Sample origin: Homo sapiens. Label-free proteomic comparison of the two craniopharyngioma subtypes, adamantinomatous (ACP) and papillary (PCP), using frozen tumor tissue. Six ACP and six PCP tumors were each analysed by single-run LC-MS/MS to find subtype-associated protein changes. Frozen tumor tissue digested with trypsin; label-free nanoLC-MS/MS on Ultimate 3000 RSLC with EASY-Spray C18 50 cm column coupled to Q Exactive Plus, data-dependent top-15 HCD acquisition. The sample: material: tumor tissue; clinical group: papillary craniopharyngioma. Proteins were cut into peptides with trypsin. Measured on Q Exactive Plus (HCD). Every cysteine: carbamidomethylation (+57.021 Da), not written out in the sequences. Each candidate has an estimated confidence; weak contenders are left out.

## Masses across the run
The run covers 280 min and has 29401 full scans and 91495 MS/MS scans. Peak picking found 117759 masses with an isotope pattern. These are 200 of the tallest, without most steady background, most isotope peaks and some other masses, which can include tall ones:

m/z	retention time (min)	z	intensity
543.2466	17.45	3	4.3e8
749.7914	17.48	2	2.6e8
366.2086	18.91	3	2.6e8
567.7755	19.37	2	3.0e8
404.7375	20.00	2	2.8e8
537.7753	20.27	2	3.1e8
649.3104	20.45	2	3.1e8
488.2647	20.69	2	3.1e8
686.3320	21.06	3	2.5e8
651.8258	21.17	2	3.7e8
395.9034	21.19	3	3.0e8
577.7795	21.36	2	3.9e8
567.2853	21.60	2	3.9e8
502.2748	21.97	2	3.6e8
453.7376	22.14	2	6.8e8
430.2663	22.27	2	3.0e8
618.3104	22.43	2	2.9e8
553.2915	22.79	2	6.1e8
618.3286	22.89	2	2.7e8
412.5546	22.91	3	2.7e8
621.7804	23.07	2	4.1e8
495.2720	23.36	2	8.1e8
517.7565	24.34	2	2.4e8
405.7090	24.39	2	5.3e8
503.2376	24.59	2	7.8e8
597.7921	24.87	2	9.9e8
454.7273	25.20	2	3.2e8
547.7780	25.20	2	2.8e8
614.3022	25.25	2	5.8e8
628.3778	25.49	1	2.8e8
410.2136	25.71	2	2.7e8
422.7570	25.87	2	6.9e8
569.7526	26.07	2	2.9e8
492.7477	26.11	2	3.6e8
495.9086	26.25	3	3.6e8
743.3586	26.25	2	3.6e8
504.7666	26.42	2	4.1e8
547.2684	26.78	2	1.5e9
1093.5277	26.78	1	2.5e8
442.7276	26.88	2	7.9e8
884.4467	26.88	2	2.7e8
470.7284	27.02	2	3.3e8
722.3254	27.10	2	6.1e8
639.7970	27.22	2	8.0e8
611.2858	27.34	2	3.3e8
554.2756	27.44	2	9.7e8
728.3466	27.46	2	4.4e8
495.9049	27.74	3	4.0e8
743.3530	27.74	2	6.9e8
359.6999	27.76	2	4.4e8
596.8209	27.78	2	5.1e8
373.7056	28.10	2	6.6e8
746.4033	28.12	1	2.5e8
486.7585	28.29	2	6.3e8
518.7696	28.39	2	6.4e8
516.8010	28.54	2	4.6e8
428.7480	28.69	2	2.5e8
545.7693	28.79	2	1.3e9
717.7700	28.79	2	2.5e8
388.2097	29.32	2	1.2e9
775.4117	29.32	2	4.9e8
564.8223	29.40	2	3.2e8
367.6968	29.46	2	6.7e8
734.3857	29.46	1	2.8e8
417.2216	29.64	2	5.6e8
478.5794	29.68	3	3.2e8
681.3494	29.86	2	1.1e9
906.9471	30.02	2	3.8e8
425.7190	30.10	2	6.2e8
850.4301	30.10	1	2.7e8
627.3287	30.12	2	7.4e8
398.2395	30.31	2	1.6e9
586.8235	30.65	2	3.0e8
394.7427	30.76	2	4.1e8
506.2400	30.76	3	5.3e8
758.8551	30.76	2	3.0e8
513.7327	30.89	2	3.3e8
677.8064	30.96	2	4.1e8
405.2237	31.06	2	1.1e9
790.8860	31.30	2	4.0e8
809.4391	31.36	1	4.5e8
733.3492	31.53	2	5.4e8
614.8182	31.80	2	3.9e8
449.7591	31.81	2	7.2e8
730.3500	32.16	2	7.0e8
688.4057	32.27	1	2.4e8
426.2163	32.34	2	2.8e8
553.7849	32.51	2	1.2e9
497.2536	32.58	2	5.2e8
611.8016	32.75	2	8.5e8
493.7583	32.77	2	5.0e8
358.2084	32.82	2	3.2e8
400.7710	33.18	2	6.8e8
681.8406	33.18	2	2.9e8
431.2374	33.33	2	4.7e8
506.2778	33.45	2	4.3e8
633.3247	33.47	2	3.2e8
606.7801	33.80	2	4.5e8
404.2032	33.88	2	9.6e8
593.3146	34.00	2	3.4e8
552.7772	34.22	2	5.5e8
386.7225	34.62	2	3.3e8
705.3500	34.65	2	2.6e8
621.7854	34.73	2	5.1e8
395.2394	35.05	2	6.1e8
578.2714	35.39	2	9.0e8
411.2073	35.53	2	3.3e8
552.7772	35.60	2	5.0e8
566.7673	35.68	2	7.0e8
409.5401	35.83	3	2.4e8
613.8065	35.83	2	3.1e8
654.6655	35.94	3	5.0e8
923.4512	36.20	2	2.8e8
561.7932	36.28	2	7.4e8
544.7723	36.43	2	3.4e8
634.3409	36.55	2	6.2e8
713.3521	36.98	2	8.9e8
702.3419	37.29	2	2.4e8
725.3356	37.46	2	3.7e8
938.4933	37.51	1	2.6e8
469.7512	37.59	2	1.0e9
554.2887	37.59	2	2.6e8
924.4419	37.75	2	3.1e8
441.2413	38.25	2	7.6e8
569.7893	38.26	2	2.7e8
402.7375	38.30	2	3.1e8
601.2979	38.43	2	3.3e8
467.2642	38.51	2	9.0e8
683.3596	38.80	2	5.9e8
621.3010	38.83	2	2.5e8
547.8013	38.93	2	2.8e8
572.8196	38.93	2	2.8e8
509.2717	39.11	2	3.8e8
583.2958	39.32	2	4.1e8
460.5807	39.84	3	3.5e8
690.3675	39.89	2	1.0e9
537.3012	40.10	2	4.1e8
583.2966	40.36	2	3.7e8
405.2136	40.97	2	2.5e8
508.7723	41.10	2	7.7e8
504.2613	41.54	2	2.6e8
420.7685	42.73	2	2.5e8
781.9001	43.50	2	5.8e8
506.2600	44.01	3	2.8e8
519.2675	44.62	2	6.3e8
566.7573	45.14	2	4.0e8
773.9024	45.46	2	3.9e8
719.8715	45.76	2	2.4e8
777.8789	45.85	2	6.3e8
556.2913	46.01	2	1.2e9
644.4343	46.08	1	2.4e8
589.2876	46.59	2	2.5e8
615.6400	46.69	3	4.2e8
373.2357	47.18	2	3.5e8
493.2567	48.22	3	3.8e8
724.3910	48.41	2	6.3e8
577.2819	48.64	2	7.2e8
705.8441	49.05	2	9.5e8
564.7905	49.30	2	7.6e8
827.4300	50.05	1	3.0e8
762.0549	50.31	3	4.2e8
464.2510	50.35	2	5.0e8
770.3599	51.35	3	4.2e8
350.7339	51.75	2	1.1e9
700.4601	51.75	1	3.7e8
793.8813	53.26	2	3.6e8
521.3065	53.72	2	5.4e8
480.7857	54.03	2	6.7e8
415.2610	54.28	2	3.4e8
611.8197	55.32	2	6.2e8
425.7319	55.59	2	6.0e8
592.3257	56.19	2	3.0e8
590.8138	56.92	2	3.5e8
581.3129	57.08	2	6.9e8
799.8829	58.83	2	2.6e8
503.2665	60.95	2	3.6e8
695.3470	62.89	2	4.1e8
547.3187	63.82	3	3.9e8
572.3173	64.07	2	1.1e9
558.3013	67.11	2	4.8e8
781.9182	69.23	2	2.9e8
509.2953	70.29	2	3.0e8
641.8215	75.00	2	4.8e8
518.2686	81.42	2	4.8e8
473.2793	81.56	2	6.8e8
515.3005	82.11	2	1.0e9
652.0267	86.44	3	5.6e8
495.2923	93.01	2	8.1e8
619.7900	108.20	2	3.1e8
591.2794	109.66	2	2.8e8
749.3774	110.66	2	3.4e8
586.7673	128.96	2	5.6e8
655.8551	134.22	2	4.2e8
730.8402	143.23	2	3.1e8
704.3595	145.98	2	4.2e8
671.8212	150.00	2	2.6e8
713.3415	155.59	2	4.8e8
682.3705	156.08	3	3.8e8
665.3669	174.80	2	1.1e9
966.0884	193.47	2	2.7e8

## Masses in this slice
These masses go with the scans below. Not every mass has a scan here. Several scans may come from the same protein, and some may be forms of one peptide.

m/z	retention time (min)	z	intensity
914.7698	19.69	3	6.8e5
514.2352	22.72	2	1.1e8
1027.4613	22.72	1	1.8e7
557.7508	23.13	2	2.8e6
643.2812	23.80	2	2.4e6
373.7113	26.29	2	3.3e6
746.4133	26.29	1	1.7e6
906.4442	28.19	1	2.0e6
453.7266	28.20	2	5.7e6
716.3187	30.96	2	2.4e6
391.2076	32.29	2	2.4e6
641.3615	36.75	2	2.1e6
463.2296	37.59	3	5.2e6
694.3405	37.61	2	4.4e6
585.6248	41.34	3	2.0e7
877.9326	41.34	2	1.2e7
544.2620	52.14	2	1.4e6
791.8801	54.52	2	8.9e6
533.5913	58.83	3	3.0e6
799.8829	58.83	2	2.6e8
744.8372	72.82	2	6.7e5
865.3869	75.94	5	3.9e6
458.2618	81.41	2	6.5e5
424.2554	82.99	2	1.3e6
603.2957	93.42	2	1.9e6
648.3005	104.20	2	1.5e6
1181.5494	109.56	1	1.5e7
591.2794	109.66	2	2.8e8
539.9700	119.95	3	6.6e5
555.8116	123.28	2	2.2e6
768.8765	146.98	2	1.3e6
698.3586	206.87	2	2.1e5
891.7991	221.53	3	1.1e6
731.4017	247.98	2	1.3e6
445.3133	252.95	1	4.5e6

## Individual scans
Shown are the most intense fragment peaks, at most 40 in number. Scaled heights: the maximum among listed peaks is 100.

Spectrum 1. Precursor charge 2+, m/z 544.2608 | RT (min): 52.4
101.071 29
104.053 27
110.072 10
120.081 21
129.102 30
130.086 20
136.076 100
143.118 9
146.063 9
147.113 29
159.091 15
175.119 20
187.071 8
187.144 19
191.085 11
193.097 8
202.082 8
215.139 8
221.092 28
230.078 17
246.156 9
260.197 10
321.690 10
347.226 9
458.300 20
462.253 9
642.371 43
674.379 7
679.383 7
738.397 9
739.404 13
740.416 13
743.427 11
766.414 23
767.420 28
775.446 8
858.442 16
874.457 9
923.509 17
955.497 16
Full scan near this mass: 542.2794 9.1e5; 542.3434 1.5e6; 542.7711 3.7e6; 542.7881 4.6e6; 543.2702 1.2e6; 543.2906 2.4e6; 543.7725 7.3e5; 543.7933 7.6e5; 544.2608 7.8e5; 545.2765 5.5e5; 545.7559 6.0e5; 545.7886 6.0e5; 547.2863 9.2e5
Assignments: 175.12: y1, 246.16: y2, 642.37: y5, 321.69: y5++, 743.43: y6, 858.44: y7, 230.08: b2, 202.08: a2, 159.09: imm. W
Candidates: {"NDDTPWIAR": "99%"}
From: Guanylate-binding protein 6 (GBP6, Q6ZN66)

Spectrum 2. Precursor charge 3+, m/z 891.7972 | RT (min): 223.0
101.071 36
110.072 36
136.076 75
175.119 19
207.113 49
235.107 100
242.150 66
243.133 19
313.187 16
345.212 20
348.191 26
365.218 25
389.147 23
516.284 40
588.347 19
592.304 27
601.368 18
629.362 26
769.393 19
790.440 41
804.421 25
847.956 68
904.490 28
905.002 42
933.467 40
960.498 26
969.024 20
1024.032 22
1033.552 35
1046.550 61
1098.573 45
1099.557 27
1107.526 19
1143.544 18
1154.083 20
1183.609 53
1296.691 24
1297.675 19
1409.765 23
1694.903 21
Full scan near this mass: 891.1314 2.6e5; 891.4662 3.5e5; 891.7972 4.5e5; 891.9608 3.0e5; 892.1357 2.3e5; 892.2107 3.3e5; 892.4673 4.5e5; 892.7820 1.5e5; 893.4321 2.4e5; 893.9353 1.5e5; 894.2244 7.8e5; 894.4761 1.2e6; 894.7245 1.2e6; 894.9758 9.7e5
Assignments: no assignments
Candidates: unknown

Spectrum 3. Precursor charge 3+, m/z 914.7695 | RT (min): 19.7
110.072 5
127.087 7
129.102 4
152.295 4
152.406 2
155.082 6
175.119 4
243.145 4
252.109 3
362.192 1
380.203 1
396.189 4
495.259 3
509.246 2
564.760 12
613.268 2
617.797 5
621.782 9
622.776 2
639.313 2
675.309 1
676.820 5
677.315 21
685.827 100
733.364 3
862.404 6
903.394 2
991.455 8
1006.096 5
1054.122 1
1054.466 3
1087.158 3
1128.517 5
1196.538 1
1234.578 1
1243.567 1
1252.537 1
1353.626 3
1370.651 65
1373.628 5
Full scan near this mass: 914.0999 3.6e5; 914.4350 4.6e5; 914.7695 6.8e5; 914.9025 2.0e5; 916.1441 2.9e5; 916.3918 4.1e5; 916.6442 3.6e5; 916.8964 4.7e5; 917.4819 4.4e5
Assignments: no assignments
Candidates: unidentified

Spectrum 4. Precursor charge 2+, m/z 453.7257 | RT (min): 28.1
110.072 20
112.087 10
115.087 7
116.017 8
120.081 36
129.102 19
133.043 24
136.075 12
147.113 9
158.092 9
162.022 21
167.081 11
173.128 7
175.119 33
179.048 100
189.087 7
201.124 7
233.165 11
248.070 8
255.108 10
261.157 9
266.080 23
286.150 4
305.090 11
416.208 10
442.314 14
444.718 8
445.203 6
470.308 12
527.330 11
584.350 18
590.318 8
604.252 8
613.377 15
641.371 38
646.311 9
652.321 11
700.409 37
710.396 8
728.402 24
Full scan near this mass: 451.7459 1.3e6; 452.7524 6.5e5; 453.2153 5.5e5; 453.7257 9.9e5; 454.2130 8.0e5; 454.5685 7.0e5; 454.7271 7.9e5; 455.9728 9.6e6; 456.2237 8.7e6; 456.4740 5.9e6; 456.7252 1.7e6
Assignments: 179.05: y1, 266.08: y2, 470.31: b4, 527.33: b5, 584.35: b6, 641.37: b7, 728.40: b8, 248.07: y2-H2O, 305.09: y3-H2O, 710.40: b8-H2O, 442.31: a4, 613.38: a7, 700.41: a8, 444.72: p-H2O++, 112.09: imm. R-NH3, 133.04: imm. C(cam)
Candidates: {"RISIGGGSC": "99%"}
From: Keratin, type II cytoskeletal 6A (KRT6A, P02538) (or a close relative)

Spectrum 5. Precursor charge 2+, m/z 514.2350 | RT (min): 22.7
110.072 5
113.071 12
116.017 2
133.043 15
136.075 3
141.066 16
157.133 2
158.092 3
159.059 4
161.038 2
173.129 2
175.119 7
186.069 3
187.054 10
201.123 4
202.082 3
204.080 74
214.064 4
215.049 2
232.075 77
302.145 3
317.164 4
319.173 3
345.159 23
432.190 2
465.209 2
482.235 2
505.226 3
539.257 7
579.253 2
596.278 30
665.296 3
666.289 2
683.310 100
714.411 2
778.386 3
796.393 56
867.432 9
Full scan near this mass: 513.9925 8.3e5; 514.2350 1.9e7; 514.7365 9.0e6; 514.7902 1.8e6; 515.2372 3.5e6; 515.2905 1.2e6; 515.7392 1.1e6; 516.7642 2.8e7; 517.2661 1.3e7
Assignments: 175.12: y1, 319.17: y3, 482.24: y4, 539.26: y5, 596.28: y6, 683.31: y7, 796.39: y8, 867.43: y9, 232.08: b2, 345.16: b3, 432.19: b4, 158.09: y1-NH3, 302.15: y3-NH3, 465.21: y4-NH3, 579.25: y6-NH3, 665.30: y7-H2O, 666.29: y7-NH3, 778.39: y8-H2O, 214.06: b2-H2O, 133.04: a1, 204.08: a2, 317.16: a3, 505.23: p-H2O++, 173.13: internal-IS-CO, 201.12: internal-IS, 202.08: internal-SGG, 136.08: imm. Y
Candidates: {"CAISGGYGSR": "99%"}
From: Keratin, type II cytoskeletal 6A (KRT6A, P02538) (or a close relative)

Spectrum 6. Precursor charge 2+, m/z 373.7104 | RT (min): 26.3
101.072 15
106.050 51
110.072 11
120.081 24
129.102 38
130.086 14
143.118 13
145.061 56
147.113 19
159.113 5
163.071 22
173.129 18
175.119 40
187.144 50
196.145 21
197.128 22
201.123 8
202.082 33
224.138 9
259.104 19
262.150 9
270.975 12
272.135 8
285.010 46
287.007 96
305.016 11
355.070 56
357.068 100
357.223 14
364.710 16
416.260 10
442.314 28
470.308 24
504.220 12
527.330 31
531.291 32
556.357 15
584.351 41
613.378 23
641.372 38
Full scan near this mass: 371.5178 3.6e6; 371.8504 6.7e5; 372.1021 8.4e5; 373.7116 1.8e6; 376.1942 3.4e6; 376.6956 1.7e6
Compared with scan 4, the neutral mass is about 160.03 Da lighter. Shared peaks include that scan's b4, b5, b6 and b7. Moved by the same mass: that scan's y2 to 106.05 (y1 here).
Assignments: 106.05: y1, 163.07: y2, 357.22: b3, 470.31: b4, 527.33: b5, 584.35: b6, 641.37: b7, 145.06: y2-H2O, 202.08: y3-H2O, 259.10: y4-H2O, 442.31: a4, 556.36: a6, 613.38: a7
Candidates: {"RISIGGGS": "99%"}
From: Keratin, type II cytoskeletal 6A (KRT6A, P02538) (or a close relative)

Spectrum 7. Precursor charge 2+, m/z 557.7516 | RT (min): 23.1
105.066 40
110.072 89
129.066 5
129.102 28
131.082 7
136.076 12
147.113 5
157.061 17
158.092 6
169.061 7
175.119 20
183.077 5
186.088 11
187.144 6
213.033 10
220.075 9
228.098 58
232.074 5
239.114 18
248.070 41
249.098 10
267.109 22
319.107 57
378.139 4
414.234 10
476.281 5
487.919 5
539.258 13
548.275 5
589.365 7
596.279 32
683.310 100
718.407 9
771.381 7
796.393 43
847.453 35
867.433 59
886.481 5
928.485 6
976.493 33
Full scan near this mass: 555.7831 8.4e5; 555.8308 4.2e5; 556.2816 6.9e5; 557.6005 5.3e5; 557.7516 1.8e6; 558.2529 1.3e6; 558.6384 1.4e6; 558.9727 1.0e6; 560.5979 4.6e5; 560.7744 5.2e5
Compared with scan 5, the neutral mass is about 87.03 Da heavier. The peaks in common include scan 5's y1, y5, y6, y7, y8 and y9. Moved by the same mass: that scan's b2 to 319.11 (b3 here).
Assignments: 175.12: y1, 539.26: y5, 596.28: y6, 683.31: y7, 796.39: y8, 867.43: y9, 248.07: b2, 319.11: b3, 158.09: y1-NH3, 220.08: a2, 232.07: internal-CA, 136.08: imm. Y
Candidates: {"SCAISGGYGSR": "99%"}
From: Keratin, type II cytoskeletal 6A (KRT6A, P02538) (or a close relative)

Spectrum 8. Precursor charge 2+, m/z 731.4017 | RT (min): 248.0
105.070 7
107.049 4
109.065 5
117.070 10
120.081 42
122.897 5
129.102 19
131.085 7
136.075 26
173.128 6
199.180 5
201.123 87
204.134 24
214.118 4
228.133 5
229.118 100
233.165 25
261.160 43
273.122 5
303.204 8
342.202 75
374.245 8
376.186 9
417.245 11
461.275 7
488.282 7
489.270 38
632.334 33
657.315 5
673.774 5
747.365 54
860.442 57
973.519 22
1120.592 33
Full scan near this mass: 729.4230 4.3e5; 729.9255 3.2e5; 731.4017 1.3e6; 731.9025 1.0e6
Assignments: 204.13: y2, 303.20: y3, 417.25: y4, 488.28: y5, 632.33: y7, 747.37: y8, 860.44: y9, 973.52: y10, 1120.59: y11, 229.12: b2, 342.20: b3, 489.27: b4, 129.10: y1-H2O, 201.12: a2, 461.28: a4, 214.12: internal-NV, 233.17: internal-IF-CO, 261.16: internal-IF, 374.25: internal-IIF, 120.08: imm. F
Candidates: {"DIIFLLDGSANVGK": "99%"}
From: Collagen alpha-3(VI) chain (COL6A3, P12111)

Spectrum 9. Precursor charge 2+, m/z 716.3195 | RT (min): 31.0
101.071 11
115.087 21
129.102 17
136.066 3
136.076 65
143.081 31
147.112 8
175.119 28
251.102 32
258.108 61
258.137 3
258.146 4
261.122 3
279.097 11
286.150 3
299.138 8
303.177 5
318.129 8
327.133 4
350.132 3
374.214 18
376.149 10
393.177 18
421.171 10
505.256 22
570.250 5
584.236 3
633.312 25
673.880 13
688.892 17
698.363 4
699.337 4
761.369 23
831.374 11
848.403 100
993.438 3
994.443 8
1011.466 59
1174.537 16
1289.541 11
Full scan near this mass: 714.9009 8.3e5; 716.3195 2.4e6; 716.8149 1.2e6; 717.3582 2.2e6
Assignments: 175.12: y1, 303.18: y2, 374.21: y3, 505.26: y4, 633.31: y5, 761.37: y6, 848.40: y7, 1011.47: y8, 1174.54: y9, 143.08: b2, 258.11: b3, 421.17: b4, 584.24: b5, 286.15: y2-NH3, 831.37: y7-NH3, 994.44: y8-NH3, 115.09: a2, 393.18: a4, 251.10: internal-YS, 279.10: internal-DY, 299.14: internal-YY-CO, 327.13: internal-YY, 350.13: internal-ADY, 101.07: imm. Q, 136.08: imm. Y
Candidates: {"AADYYSQQMAQR": "99%"}
From: Guanylate-binding protein 6 (GBP6, Q6ZN66)

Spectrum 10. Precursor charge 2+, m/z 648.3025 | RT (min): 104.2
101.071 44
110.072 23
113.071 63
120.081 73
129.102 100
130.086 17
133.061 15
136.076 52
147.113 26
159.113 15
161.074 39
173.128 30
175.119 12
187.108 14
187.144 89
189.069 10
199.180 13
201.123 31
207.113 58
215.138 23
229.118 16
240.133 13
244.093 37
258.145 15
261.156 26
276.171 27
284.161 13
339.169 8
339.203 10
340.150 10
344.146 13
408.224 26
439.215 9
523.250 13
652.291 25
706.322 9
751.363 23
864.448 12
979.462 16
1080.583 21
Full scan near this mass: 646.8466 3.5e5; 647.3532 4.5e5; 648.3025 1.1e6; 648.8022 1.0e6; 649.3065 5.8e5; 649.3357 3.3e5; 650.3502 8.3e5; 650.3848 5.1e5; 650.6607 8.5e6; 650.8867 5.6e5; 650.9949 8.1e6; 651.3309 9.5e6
Assignments: 133.06: y1, 261.16: y2, 408.22: y3, 523.25: y4, 652.29: y5, 751.36: y6, 864.45: y7, 189.07: b2, 161.07: a2, 344.15: internal-VED, 101.07: imm. Q, 120.08: imm. F
Candidates: {"GMQDLVEDFKN": "99%"}
From: Keratin, type II cytoskeletal 6A (KRT6A, P02538) (or a close relative)

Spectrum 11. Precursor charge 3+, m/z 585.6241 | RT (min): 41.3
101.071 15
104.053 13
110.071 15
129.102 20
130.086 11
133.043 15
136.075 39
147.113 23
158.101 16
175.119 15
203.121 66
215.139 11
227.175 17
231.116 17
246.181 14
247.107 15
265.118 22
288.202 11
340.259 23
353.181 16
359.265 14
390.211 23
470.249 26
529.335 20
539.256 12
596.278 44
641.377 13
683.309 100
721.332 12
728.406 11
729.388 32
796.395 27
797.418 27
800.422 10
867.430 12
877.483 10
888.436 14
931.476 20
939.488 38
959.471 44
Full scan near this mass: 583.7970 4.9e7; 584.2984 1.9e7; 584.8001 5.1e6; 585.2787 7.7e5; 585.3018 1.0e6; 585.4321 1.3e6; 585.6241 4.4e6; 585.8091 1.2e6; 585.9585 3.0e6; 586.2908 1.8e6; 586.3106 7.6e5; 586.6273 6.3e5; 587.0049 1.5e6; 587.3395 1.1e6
Against scan 7, the neutral mass is about 640.36 Da heavier. Recurring here: that scan's y1, y5, y6, y7, y8 and y9. Shifted by that mass: scan 7's b2 to 888.44 (b9 here), b3 to 959.47 (b10 here).
Assignments: 175.12: y1, 539.26: y5, 596.28: y6, 683.31: y7, 796.40: y8, 867.43: y9, 641.38: b7, 728.41: b8, 888.44: b9, 959.47: b10, 931.48: a10, 133.04: imm. C(cam), 136.08: imm. Y
Candidates: {"RISIGGGSCAISGGYGSR": "90%"}
From: Keratin, type II cytoskeletal 6A (KRT6A, P02538) (or a close relative)

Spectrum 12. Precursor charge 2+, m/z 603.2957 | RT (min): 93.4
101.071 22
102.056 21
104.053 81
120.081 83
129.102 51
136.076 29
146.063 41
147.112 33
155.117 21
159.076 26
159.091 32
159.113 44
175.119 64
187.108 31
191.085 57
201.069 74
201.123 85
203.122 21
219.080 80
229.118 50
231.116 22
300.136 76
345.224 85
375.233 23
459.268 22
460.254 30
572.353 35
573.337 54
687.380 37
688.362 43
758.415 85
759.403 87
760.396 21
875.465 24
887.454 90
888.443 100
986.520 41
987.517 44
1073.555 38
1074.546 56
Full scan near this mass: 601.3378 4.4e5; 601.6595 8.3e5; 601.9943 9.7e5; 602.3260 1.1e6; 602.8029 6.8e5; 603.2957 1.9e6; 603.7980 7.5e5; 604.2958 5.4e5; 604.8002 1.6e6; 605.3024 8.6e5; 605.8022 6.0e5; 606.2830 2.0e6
Assignments: 175.12: y1, 987.52: y8, 1074.55: y9, 219.08: b2, 201.07: b2-H2O, 191.09: a2, 101.07: imm. Q, 104.05: imm. M
Candidates: {"MSLSPCRAQR": "40%"}
From: Keratin, type II cytoskeletal 78 (KRT78, Q8N1N4) (or a close relative), if the peptide is right

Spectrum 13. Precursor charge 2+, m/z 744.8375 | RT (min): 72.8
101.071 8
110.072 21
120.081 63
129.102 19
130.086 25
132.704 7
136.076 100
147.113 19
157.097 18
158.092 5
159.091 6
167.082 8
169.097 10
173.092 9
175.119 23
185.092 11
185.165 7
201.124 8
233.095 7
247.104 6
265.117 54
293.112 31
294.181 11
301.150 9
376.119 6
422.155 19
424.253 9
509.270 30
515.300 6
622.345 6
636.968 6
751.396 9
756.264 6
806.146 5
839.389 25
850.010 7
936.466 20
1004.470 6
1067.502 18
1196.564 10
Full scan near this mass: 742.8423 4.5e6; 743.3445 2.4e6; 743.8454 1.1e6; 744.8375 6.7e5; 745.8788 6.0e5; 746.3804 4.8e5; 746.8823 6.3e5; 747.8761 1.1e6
Assignments: 147.11: y1, 294.18: y2, 509.27: y4, 751.40: y6, 936.47: y8, 1196.56: y10, 293.11: b2, 422.16: b3, 129.10: y1-H2O, 130.09: y1-NH3, 265.12: a2, 201.12: internal-IS, 101.07: imm. Q, 120.08: imm. F, 136.08: imm. Y
Candidates: {"YEEMNAEISQFK": "99%"}
From: Guanylate-binding protein 6 (GBP6, Q6ZN66)

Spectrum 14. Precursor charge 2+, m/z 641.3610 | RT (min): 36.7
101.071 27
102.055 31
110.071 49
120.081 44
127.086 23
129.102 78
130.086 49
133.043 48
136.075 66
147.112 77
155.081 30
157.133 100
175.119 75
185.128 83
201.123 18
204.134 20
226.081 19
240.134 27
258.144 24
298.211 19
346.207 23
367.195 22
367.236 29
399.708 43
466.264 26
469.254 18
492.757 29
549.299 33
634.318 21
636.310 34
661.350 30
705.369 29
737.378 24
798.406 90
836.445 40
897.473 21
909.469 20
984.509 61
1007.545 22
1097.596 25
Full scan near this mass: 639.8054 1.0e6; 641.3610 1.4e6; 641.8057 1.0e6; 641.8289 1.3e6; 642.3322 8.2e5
Assignments: 147.11: y1, 346.21: y3, 661.35: y6, 798.41: y7, 399.71: y7++, 897.47: y8, 984.51: y9, 492.76: y9++, 1097.60: y10, 549.30: y10++, 185.13: b2, 298.21: b3, 1007.55: b10, 129.10: y1-H2O, 130.09: y1-NH3, 258.14: y2-NH3, 367.24: b4-H2O, 157.13: a2, 201.12: internal-LS, 101.07: imm. Q, 110.07: imm. H
Candidates: {"ALLSVHDTVAQK": "99%"}
From: MAGUK p55 subfamily member 7 (MPP7, Q5T2T1)

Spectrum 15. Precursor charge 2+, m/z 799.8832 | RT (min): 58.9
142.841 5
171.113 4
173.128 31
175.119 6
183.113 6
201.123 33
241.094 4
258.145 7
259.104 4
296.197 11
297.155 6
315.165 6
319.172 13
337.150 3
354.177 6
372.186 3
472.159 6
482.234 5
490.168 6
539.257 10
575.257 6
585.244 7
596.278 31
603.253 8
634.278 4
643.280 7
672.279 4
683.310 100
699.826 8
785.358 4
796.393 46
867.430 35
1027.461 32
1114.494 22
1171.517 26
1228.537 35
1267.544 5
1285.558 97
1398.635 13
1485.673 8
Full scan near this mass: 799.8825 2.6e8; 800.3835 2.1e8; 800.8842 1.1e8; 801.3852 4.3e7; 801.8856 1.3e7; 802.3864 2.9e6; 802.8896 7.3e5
Relative to scan 11, this peptide measures about 156.10 Da lighter. Shared peaks include that scan's y1, y5, y6, y7, y8 and y9.
Assignments: 175.12: y1, 319.17: y3, 482.23: y4, 539.26: y5, 596.28: y6, 683.31: y7, 796.39: y8, 867.43: y9, 1027.46: y10, 1114.49: y11, 1171.52: y12, 1228.54: y13, 1285.56: y14, 643.28: y14++, 1398.64: y15, 699.83: y15++, 1485.67: y16, 201.12: b2, 1267.54: y14-H2O, 634.28: y14-H2O++, 183.11: b2-H2O, 296.20: b3-H2O, 785.36: b9-H2O, 173.13: a2, 171.11: internal-IG, 258.15: internal-SIG, 259.10: internal-GGGS, 315.17: internal-SIGG
Candidates: {"ISIGGGSCAISGGYGSR": "99%"}
From: Keratin, type II cytoskeletal 6A (KRT6A, P02538) (or a close relative)

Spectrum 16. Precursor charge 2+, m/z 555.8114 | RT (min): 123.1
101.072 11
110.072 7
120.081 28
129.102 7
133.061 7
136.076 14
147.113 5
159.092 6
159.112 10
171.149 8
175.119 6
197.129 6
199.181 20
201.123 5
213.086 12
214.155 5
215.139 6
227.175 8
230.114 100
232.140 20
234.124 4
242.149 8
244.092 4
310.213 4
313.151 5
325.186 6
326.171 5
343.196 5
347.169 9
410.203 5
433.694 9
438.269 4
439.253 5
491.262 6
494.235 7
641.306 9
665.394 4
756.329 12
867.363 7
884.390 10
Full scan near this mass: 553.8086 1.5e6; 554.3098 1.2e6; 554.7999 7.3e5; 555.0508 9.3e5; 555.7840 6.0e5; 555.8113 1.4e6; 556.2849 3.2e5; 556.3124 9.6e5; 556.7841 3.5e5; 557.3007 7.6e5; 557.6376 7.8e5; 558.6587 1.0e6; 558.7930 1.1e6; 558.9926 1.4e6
Assignments: 133.06: y1, 230.11: y2, 242.15: b2, 343.20: b3, 213.09: y2-NH3, 313.15: y3-H2O, 410.20: y4-H2O, 325.19: b3-H2O, 326.17: b3-NH3, 438.27: b4-H2O, 439.25: b4-NH3, 665.39: b7-H2O, 101.07: a1, 214.16: a2, 197.13: internal-LT-H2O, 199.18: internal-LL-CO, 215.14: internal-LT, 227.18: internal-LL
Candidates: {"QLTLLGGPTPN": "80%"}
From: Collagen alpha-3(VI) chain (COL6A3, P12111), if the peptide is right

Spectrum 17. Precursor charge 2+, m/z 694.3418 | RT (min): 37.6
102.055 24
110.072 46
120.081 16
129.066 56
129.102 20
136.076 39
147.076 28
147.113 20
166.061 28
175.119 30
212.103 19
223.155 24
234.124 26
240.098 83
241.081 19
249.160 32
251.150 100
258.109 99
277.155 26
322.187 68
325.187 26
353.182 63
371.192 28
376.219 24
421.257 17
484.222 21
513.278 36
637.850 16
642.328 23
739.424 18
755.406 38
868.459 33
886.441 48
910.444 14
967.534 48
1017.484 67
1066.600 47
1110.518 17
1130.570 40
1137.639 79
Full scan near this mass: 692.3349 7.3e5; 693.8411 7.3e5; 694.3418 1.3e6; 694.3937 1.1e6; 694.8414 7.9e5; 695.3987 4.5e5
Assignments: 147.11: y1, 376.22: y3, 513.28: y4, 755.41: y6, 886.44: y7, 1017.48: y8, 1130.57: y9, 258.11: b2, 371.19: b3, 129.10: y1-H2O, 240.10: b2-H2O, 241.08: b2-NH3, 353.18: b3-H2O, 484.22: b4-H2O, 102.06: a1, 110.07: imm. H
Candidates: {"EQIMMLEHTQK": "99%"}
From: Guanylate-binding protein 6 (GBP6, Q6ZN66)

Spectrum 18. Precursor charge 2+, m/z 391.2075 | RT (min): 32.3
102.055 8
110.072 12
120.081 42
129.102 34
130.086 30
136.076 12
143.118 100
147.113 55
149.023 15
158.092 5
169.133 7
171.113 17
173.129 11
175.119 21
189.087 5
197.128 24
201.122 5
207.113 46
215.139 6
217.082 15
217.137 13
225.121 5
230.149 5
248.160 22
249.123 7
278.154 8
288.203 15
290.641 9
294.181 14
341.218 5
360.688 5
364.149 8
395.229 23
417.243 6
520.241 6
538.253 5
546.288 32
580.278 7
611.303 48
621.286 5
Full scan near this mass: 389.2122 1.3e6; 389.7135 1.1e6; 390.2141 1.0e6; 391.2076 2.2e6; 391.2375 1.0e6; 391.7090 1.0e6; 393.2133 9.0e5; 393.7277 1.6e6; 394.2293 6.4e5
Assignments: 147.11: y1, 248.16: y2, 395.23: y3, 611.30: y5, 171.11: b2, 129.10: y1-H2O, 130.09: y1-NH3, 143.12: a2, 230.15: a3, 173.13: internal-LS-CO, 189.09: internal-SE-CO, 201.12: internal-LS, 217.08: internal-SE, 249.12: internal-FT, 364.15: internal-SEF, 102.06: imm. E, 120.08: imm. F
Candidates: {"GLSEFTK": "95%"}
From: Protein POF1B (POF1B, Q8WVV4) (or a close relative)

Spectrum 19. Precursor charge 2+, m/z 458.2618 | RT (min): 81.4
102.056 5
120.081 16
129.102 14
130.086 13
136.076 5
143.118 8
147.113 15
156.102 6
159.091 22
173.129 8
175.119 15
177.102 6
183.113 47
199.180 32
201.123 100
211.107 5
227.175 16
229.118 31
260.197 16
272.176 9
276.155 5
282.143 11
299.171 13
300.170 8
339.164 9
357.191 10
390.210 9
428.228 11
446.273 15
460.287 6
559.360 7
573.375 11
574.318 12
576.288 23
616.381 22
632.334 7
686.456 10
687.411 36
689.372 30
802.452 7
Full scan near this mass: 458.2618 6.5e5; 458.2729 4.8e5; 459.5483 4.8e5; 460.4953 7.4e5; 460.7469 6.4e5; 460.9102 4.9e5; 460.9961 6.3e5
Assignments: 147.11: y1, 276.16: y2, 574.32: y5, 229.12: b2, 129.10: y1-H2O, 130.09: y1-NH3, 211.11: b2-H2O, 201.12: a2, 299.17: internal-LAN, 102.06: imm. E
Candidates: {"DLLANIEK": "99%"}
From: Guanylate-binding protein 6 (GBP6, Q6ZN66)
Probably mixed in: LLLWSQR, charge 2, m/z 458.27; its peaks: 175.12: y1, 227.18: b2, 390.21: y3, 576.29: y4, 689.37: y5, 802.45: y6

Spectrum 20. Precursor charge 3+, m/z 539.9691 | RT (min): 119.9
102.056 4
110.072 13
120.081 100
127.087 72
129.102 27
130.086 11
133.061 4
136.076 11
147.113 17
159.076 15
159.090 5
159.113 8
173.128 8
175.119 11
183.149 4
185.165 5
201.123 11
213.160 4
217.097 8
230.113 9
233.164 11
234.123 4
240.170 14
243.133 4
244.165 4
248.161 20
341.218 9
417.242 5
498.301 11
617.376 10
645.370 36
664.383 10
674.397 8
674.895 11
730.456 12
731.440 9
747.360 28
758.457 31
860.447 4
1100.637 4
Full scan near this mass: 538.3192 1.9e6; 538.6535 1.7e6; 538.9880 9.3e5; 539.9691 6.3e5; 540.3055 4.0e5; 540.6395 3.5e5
Against scan 8, this peptide measures about 156.10 Da heavier. Shared peaks include that scan's y4, y8 and y9. Moved by the same mass: that scan's b3 to 498.30 (b4 here), b4 to 645.37 (b5 here).
Assignments: 147.11: y1, 417.24: y4, 747.36: y8, 860.45: y9, 498.30: b4, 645.37: b5, 758.46: b6, 129.10: y1-H2O, 130.09: y1-NH3, 617.38: a5, 730.46: a6, 159.08: internal-SA, 120.08: imm. F
Candidates: {"RDIIFLLDGSANVGK": "90%"}
From: Collagen alpha-3(VI) chain (COL6A3, P12111)

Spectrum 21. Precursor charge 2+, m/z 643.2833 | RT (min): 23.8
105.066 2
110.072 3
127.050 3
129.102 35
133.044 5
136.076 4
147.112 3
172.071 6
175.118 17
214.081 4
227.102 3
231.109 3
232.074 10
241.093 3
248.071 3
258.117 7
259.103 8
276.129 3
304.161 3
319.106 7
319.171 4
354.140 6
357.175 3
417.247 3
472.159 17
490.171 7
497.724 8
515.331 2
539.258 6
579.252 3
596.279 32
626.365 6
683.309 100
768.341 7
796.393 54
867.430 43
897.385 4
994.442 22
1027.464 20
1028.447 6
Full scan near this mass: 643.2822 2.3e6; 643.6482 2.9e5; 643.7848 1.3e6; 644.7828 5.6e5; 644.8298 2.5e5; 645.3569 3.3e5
Relative to scan 7, this peptide measures about 171.06 Da heavier. Shared peaks include that scan's y1, y5, y6, y7, y8 and y9. Moved by the same mass: that scan's b3 to 490.17 (b6 here).
Assignments: 175.12: y1, 319.17: y3, 539.26: y5, 596.28: y6, 683.31: y7, 796.39: y8, 867.43: y9, 1027.46: y10, 172.07: b3, 259.10: b4, 490.17: b6, 579.25: y6-NH3, 241.09: b4-H2O, 472.16: b6-H2O, 231.11: a4, 232.07: internal-CA, 248.07: internal-SC, 319.11: internal-SCA, 133.04: imm. C(cam), 136.08: imm. Y
Candidates: {"GGGSCAISGGYGSR": "99%"}
From: Keratin, type II cytoskeletal 6A (KRT6A, P02538) (or a close relative)

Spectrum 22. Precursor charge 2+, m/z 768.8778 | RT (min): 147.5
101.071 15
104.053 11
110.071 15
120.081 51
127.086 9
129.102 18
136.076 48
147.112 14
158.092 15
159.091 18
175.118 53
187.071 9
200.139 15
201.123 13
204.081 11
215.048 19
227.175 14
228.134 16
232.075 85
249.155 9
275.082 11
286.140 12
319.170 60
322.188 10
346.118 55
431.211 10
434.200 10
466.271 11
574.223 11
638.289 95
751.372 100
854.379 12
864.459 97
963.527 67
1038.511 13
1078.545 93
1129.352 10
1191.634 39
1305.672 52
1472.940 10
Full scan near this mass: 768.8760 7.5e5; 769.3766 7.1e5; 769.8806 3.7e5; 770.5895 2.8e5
Assignments: 175.12: y1, 319.17: y3, 434.20: y4, 638.29: y6, 751.37: y7, 864.46: y8, 963.53: y9, 1078.55: y10, 1191.63: y11, 1305.67: y12, 232.08: b2, 346.12: b3, 574.22: b5, 158.09: y1-NH3, 204.08: a2, 200.14: internal-NL-CO, 227.18: internal-IL, 228.13: internal-NL, 275.08: internal-CN, 120.08: imm. F
Candidates: {"ACNLDVILGFDGSR": "99%"}
From: Collagen alpha-3(VI) chain (COL6A3, P12111)

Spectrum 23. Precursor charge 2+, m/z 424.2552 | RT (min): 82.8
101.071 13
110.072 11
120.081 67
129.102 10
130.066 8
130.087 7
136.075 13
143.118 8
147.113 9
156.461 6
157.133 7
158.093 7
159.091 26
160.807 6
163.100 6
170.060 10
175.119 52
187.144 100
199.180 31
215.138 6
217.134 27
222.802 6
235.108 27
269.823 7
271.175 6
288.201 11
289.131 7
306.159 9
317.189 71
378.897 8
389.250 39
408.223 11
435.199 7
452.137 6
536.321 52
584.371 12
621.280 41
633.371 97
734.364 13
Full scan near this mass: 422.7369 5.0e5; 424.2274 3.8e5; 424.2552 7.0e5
Assignments: 175.12: y1, 288.20: y2, 389.25: y3, 536.32: y4, 633.37: y5, 317.19: y5++, 215.14: b2, 158.09: y1-NH3, 271.18: y2-NH3, 187.14: a2, 120.08: imm. F
Candidates: {"TLPFTLR": "99%"}
From: Stonin-2 (STON2, Q8WXE9)

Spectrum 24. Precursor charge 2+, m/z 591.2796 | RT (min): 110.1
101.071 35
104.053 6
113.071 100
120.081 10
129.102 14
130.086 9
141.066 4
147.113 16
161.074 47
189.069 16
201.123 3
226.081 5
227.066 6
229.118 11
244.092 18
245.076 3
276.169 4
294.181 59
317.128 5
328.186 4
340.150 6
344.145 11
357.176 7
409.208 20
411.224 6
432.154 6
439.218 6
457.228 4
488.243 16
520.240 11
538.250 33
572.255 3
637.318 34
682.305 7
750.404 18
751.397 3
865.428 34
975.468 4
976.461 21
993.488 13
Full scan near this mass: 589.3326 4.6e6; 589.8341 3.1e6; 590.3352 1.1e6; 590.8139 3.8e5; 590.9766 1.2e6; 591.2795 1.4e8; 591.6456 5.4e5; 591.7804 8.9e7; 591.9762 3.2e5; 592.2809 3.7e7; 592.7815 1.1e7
Compared with scan 10, the neutral mass is about 114.05 Da lighter. The peaks in common include that scan's b2. Shifted by that mass: scan 10's y2 to 147.11 (y1 here), y3 to 294.18 (y2 here), y4 to 409.21 (y3 here), y5 to 538.25 (y4 here), y6 to 637.32 (y5 here).
Assignments: 147.11: y1, 294.18: y2, 409.21: y3, 538.25: y4, 637.32: y5, 750.40: y6, 865.43: y7, 993.49: y8, 189.07: b2, 317.13: b3, 432.15: b4, 129.10: y1-H2O, 130.09: y1-NH3, 276.17: y2-H2O, 520.24: y4-H2O, 975.47: y8-H2O, 976.46: y8-NH3, 488.24: y8-H2O++, 161.07: a2, 201.12: internal-DL-CO, 227.07: internal-ED-H2O, 229.12: internal-DL, 244.09: internal-QD, 245.08: internal-ED, 328.19: internal-DLV, 344.15: internal-VED, 357.18: internal-QDL, 457.23: internal-DLVE, 101.07: imm. Q, 104.05: imm. M, 120.08: imm. F
Candidates: {"GMQDLVEDFK": "99%"}
From: Keratin, type II cytoskeletal 6A (KRT6A, P02538) (or a close relative)

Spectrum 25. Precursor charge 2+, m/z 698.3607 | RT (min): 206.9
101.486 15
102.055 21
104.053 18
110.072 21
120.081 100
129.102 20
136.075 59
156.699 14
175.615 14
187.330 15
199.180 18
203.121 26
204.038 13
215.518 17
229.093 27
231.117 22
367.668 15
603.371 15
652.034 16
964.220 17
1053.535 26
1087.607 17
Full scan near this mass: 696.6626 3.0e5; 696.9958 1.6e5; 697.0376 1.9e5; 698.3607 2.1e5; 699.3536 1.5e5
Assignments: 1053.54: y9, 129.10: y1-H2O, 102.06: imm. E, 104.05: imm. M, 136.08: imm. Y
Candidates: {"TQLALEMYEVAK": "60%"}
From: RB1-inducible coiled-coil protein 1 (RB1CC1, Q8TDY2), if the peptide is right

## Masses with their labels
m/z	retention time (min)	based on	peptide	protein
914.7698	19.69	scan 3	unknown	-
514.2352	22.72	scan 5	CAISGGYGSR	KRT6A (or a close relative)
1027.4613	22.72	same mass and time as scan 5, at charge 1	CAISGGYGSR	KRT6A (or a close relative)
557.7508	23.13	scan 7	SCAISGGYGSR	KRT6A (or a close relative)
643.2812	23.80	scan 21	GGGSCAISGGYGSR	KRT6A (or a close relative)
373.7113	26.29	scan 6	RISIGGGS	KRT6A (or a close relative)
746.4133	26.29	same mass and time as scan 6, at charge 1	RISIGGGS	KRT6A (or a close relative)
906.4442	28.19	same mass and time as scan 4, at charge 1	RISIGGGSC	KRT6A (or a close relative)
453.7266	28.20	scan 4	RISIGGGSC	KRT6A (or a close relative)
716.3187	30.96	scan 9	AADYYSQQMAQR	GBP6
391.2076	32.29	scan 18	GLSEFTK	POF1B (or a close relative)
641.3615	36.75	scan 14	ALLSVHDTVAQK	MPP7
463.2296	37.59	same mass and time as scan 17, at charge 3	EQIMMLEHTQK	GBP6
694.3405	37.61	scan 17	EQIMMLEHTQK	GBP6
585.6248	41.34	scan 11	RISIGGGSCAISGGYGSR	KRT6A (or a close relative)
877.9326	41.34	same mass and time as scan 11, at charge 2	RISIGGGSCAISGGYGSR	KRT6A (or a close relative)
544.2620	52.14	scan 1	NDDTPWIAR	GBP6
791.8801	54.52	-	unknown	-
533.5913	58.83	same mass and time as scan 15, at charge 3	ISIGGGSCAISGGYGSR	KRT6A (or a close relative)
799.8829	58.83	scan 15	ISIGGGSCAISGGYGSR	KRT6A (or a close relative)
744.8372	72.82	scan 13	YEEMNAEISQFK	GBP6
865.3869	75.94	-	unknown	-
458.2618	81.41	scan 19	DLLANIEK	GBP6
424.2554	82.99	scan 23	TLPFTLR	STON2
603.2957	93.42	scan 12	MSLSPCRAQR (only a guess)	KRT78 (or a close relative), if the peptide is right
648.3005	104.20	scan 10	GMQDLVEDFKN	KRT6A (or a close relative)
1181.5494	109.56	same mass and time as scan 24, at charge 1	GMQDLVEDFK	KRT6A (or a close relative)
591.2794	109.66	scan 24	GMQDLVEDFK	KRT6A (or a close relative)
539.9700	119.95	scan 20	RDIIFLLDGSANVGK	COL6A3
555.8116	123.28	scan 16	QLTLLGGPTPN (uncertain)	COL6A3, if the peptide is right
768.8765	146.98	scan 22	ACNLDVILGFDGSR	COL6A3
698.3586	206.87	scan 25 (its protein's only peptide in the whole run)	TQLALEMYEVAK (uncertain)	RB1CC1, if the peptide is right (rests on one peptide)
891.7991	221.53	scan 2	unknown	-
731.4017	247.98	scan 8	DIIFLLDGSANVGK	COL6A3
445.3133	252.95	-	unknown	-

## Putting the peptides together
- Scans 1, 9, 13, 17 and 19: 5 peptides of Guanylate-binding protein 6 (GBP6, Q6ZN66). These scans cover residues 244-251, 330-341, 544-554, 568-579 and 587-595 of its 633 residues.
- Scans 4, 5, 6, 7, 10, 11, 15, 21 and 24: 9 peptides of Keratin, type II cytoskeletal 6A (KRT6A, P02538). These scans cover residues 69-86 and 241-251 of its 564 residues. 7 of the peptides could also come from a close relative.
- Scans 8, 20 and 22: 3 peptides of Collagen alpha-3(VI) chain (COL6A3, P12111). These scans cover residues 638-652 and 1834-1847 of its 3177 residues. Scan 16 may belong here too.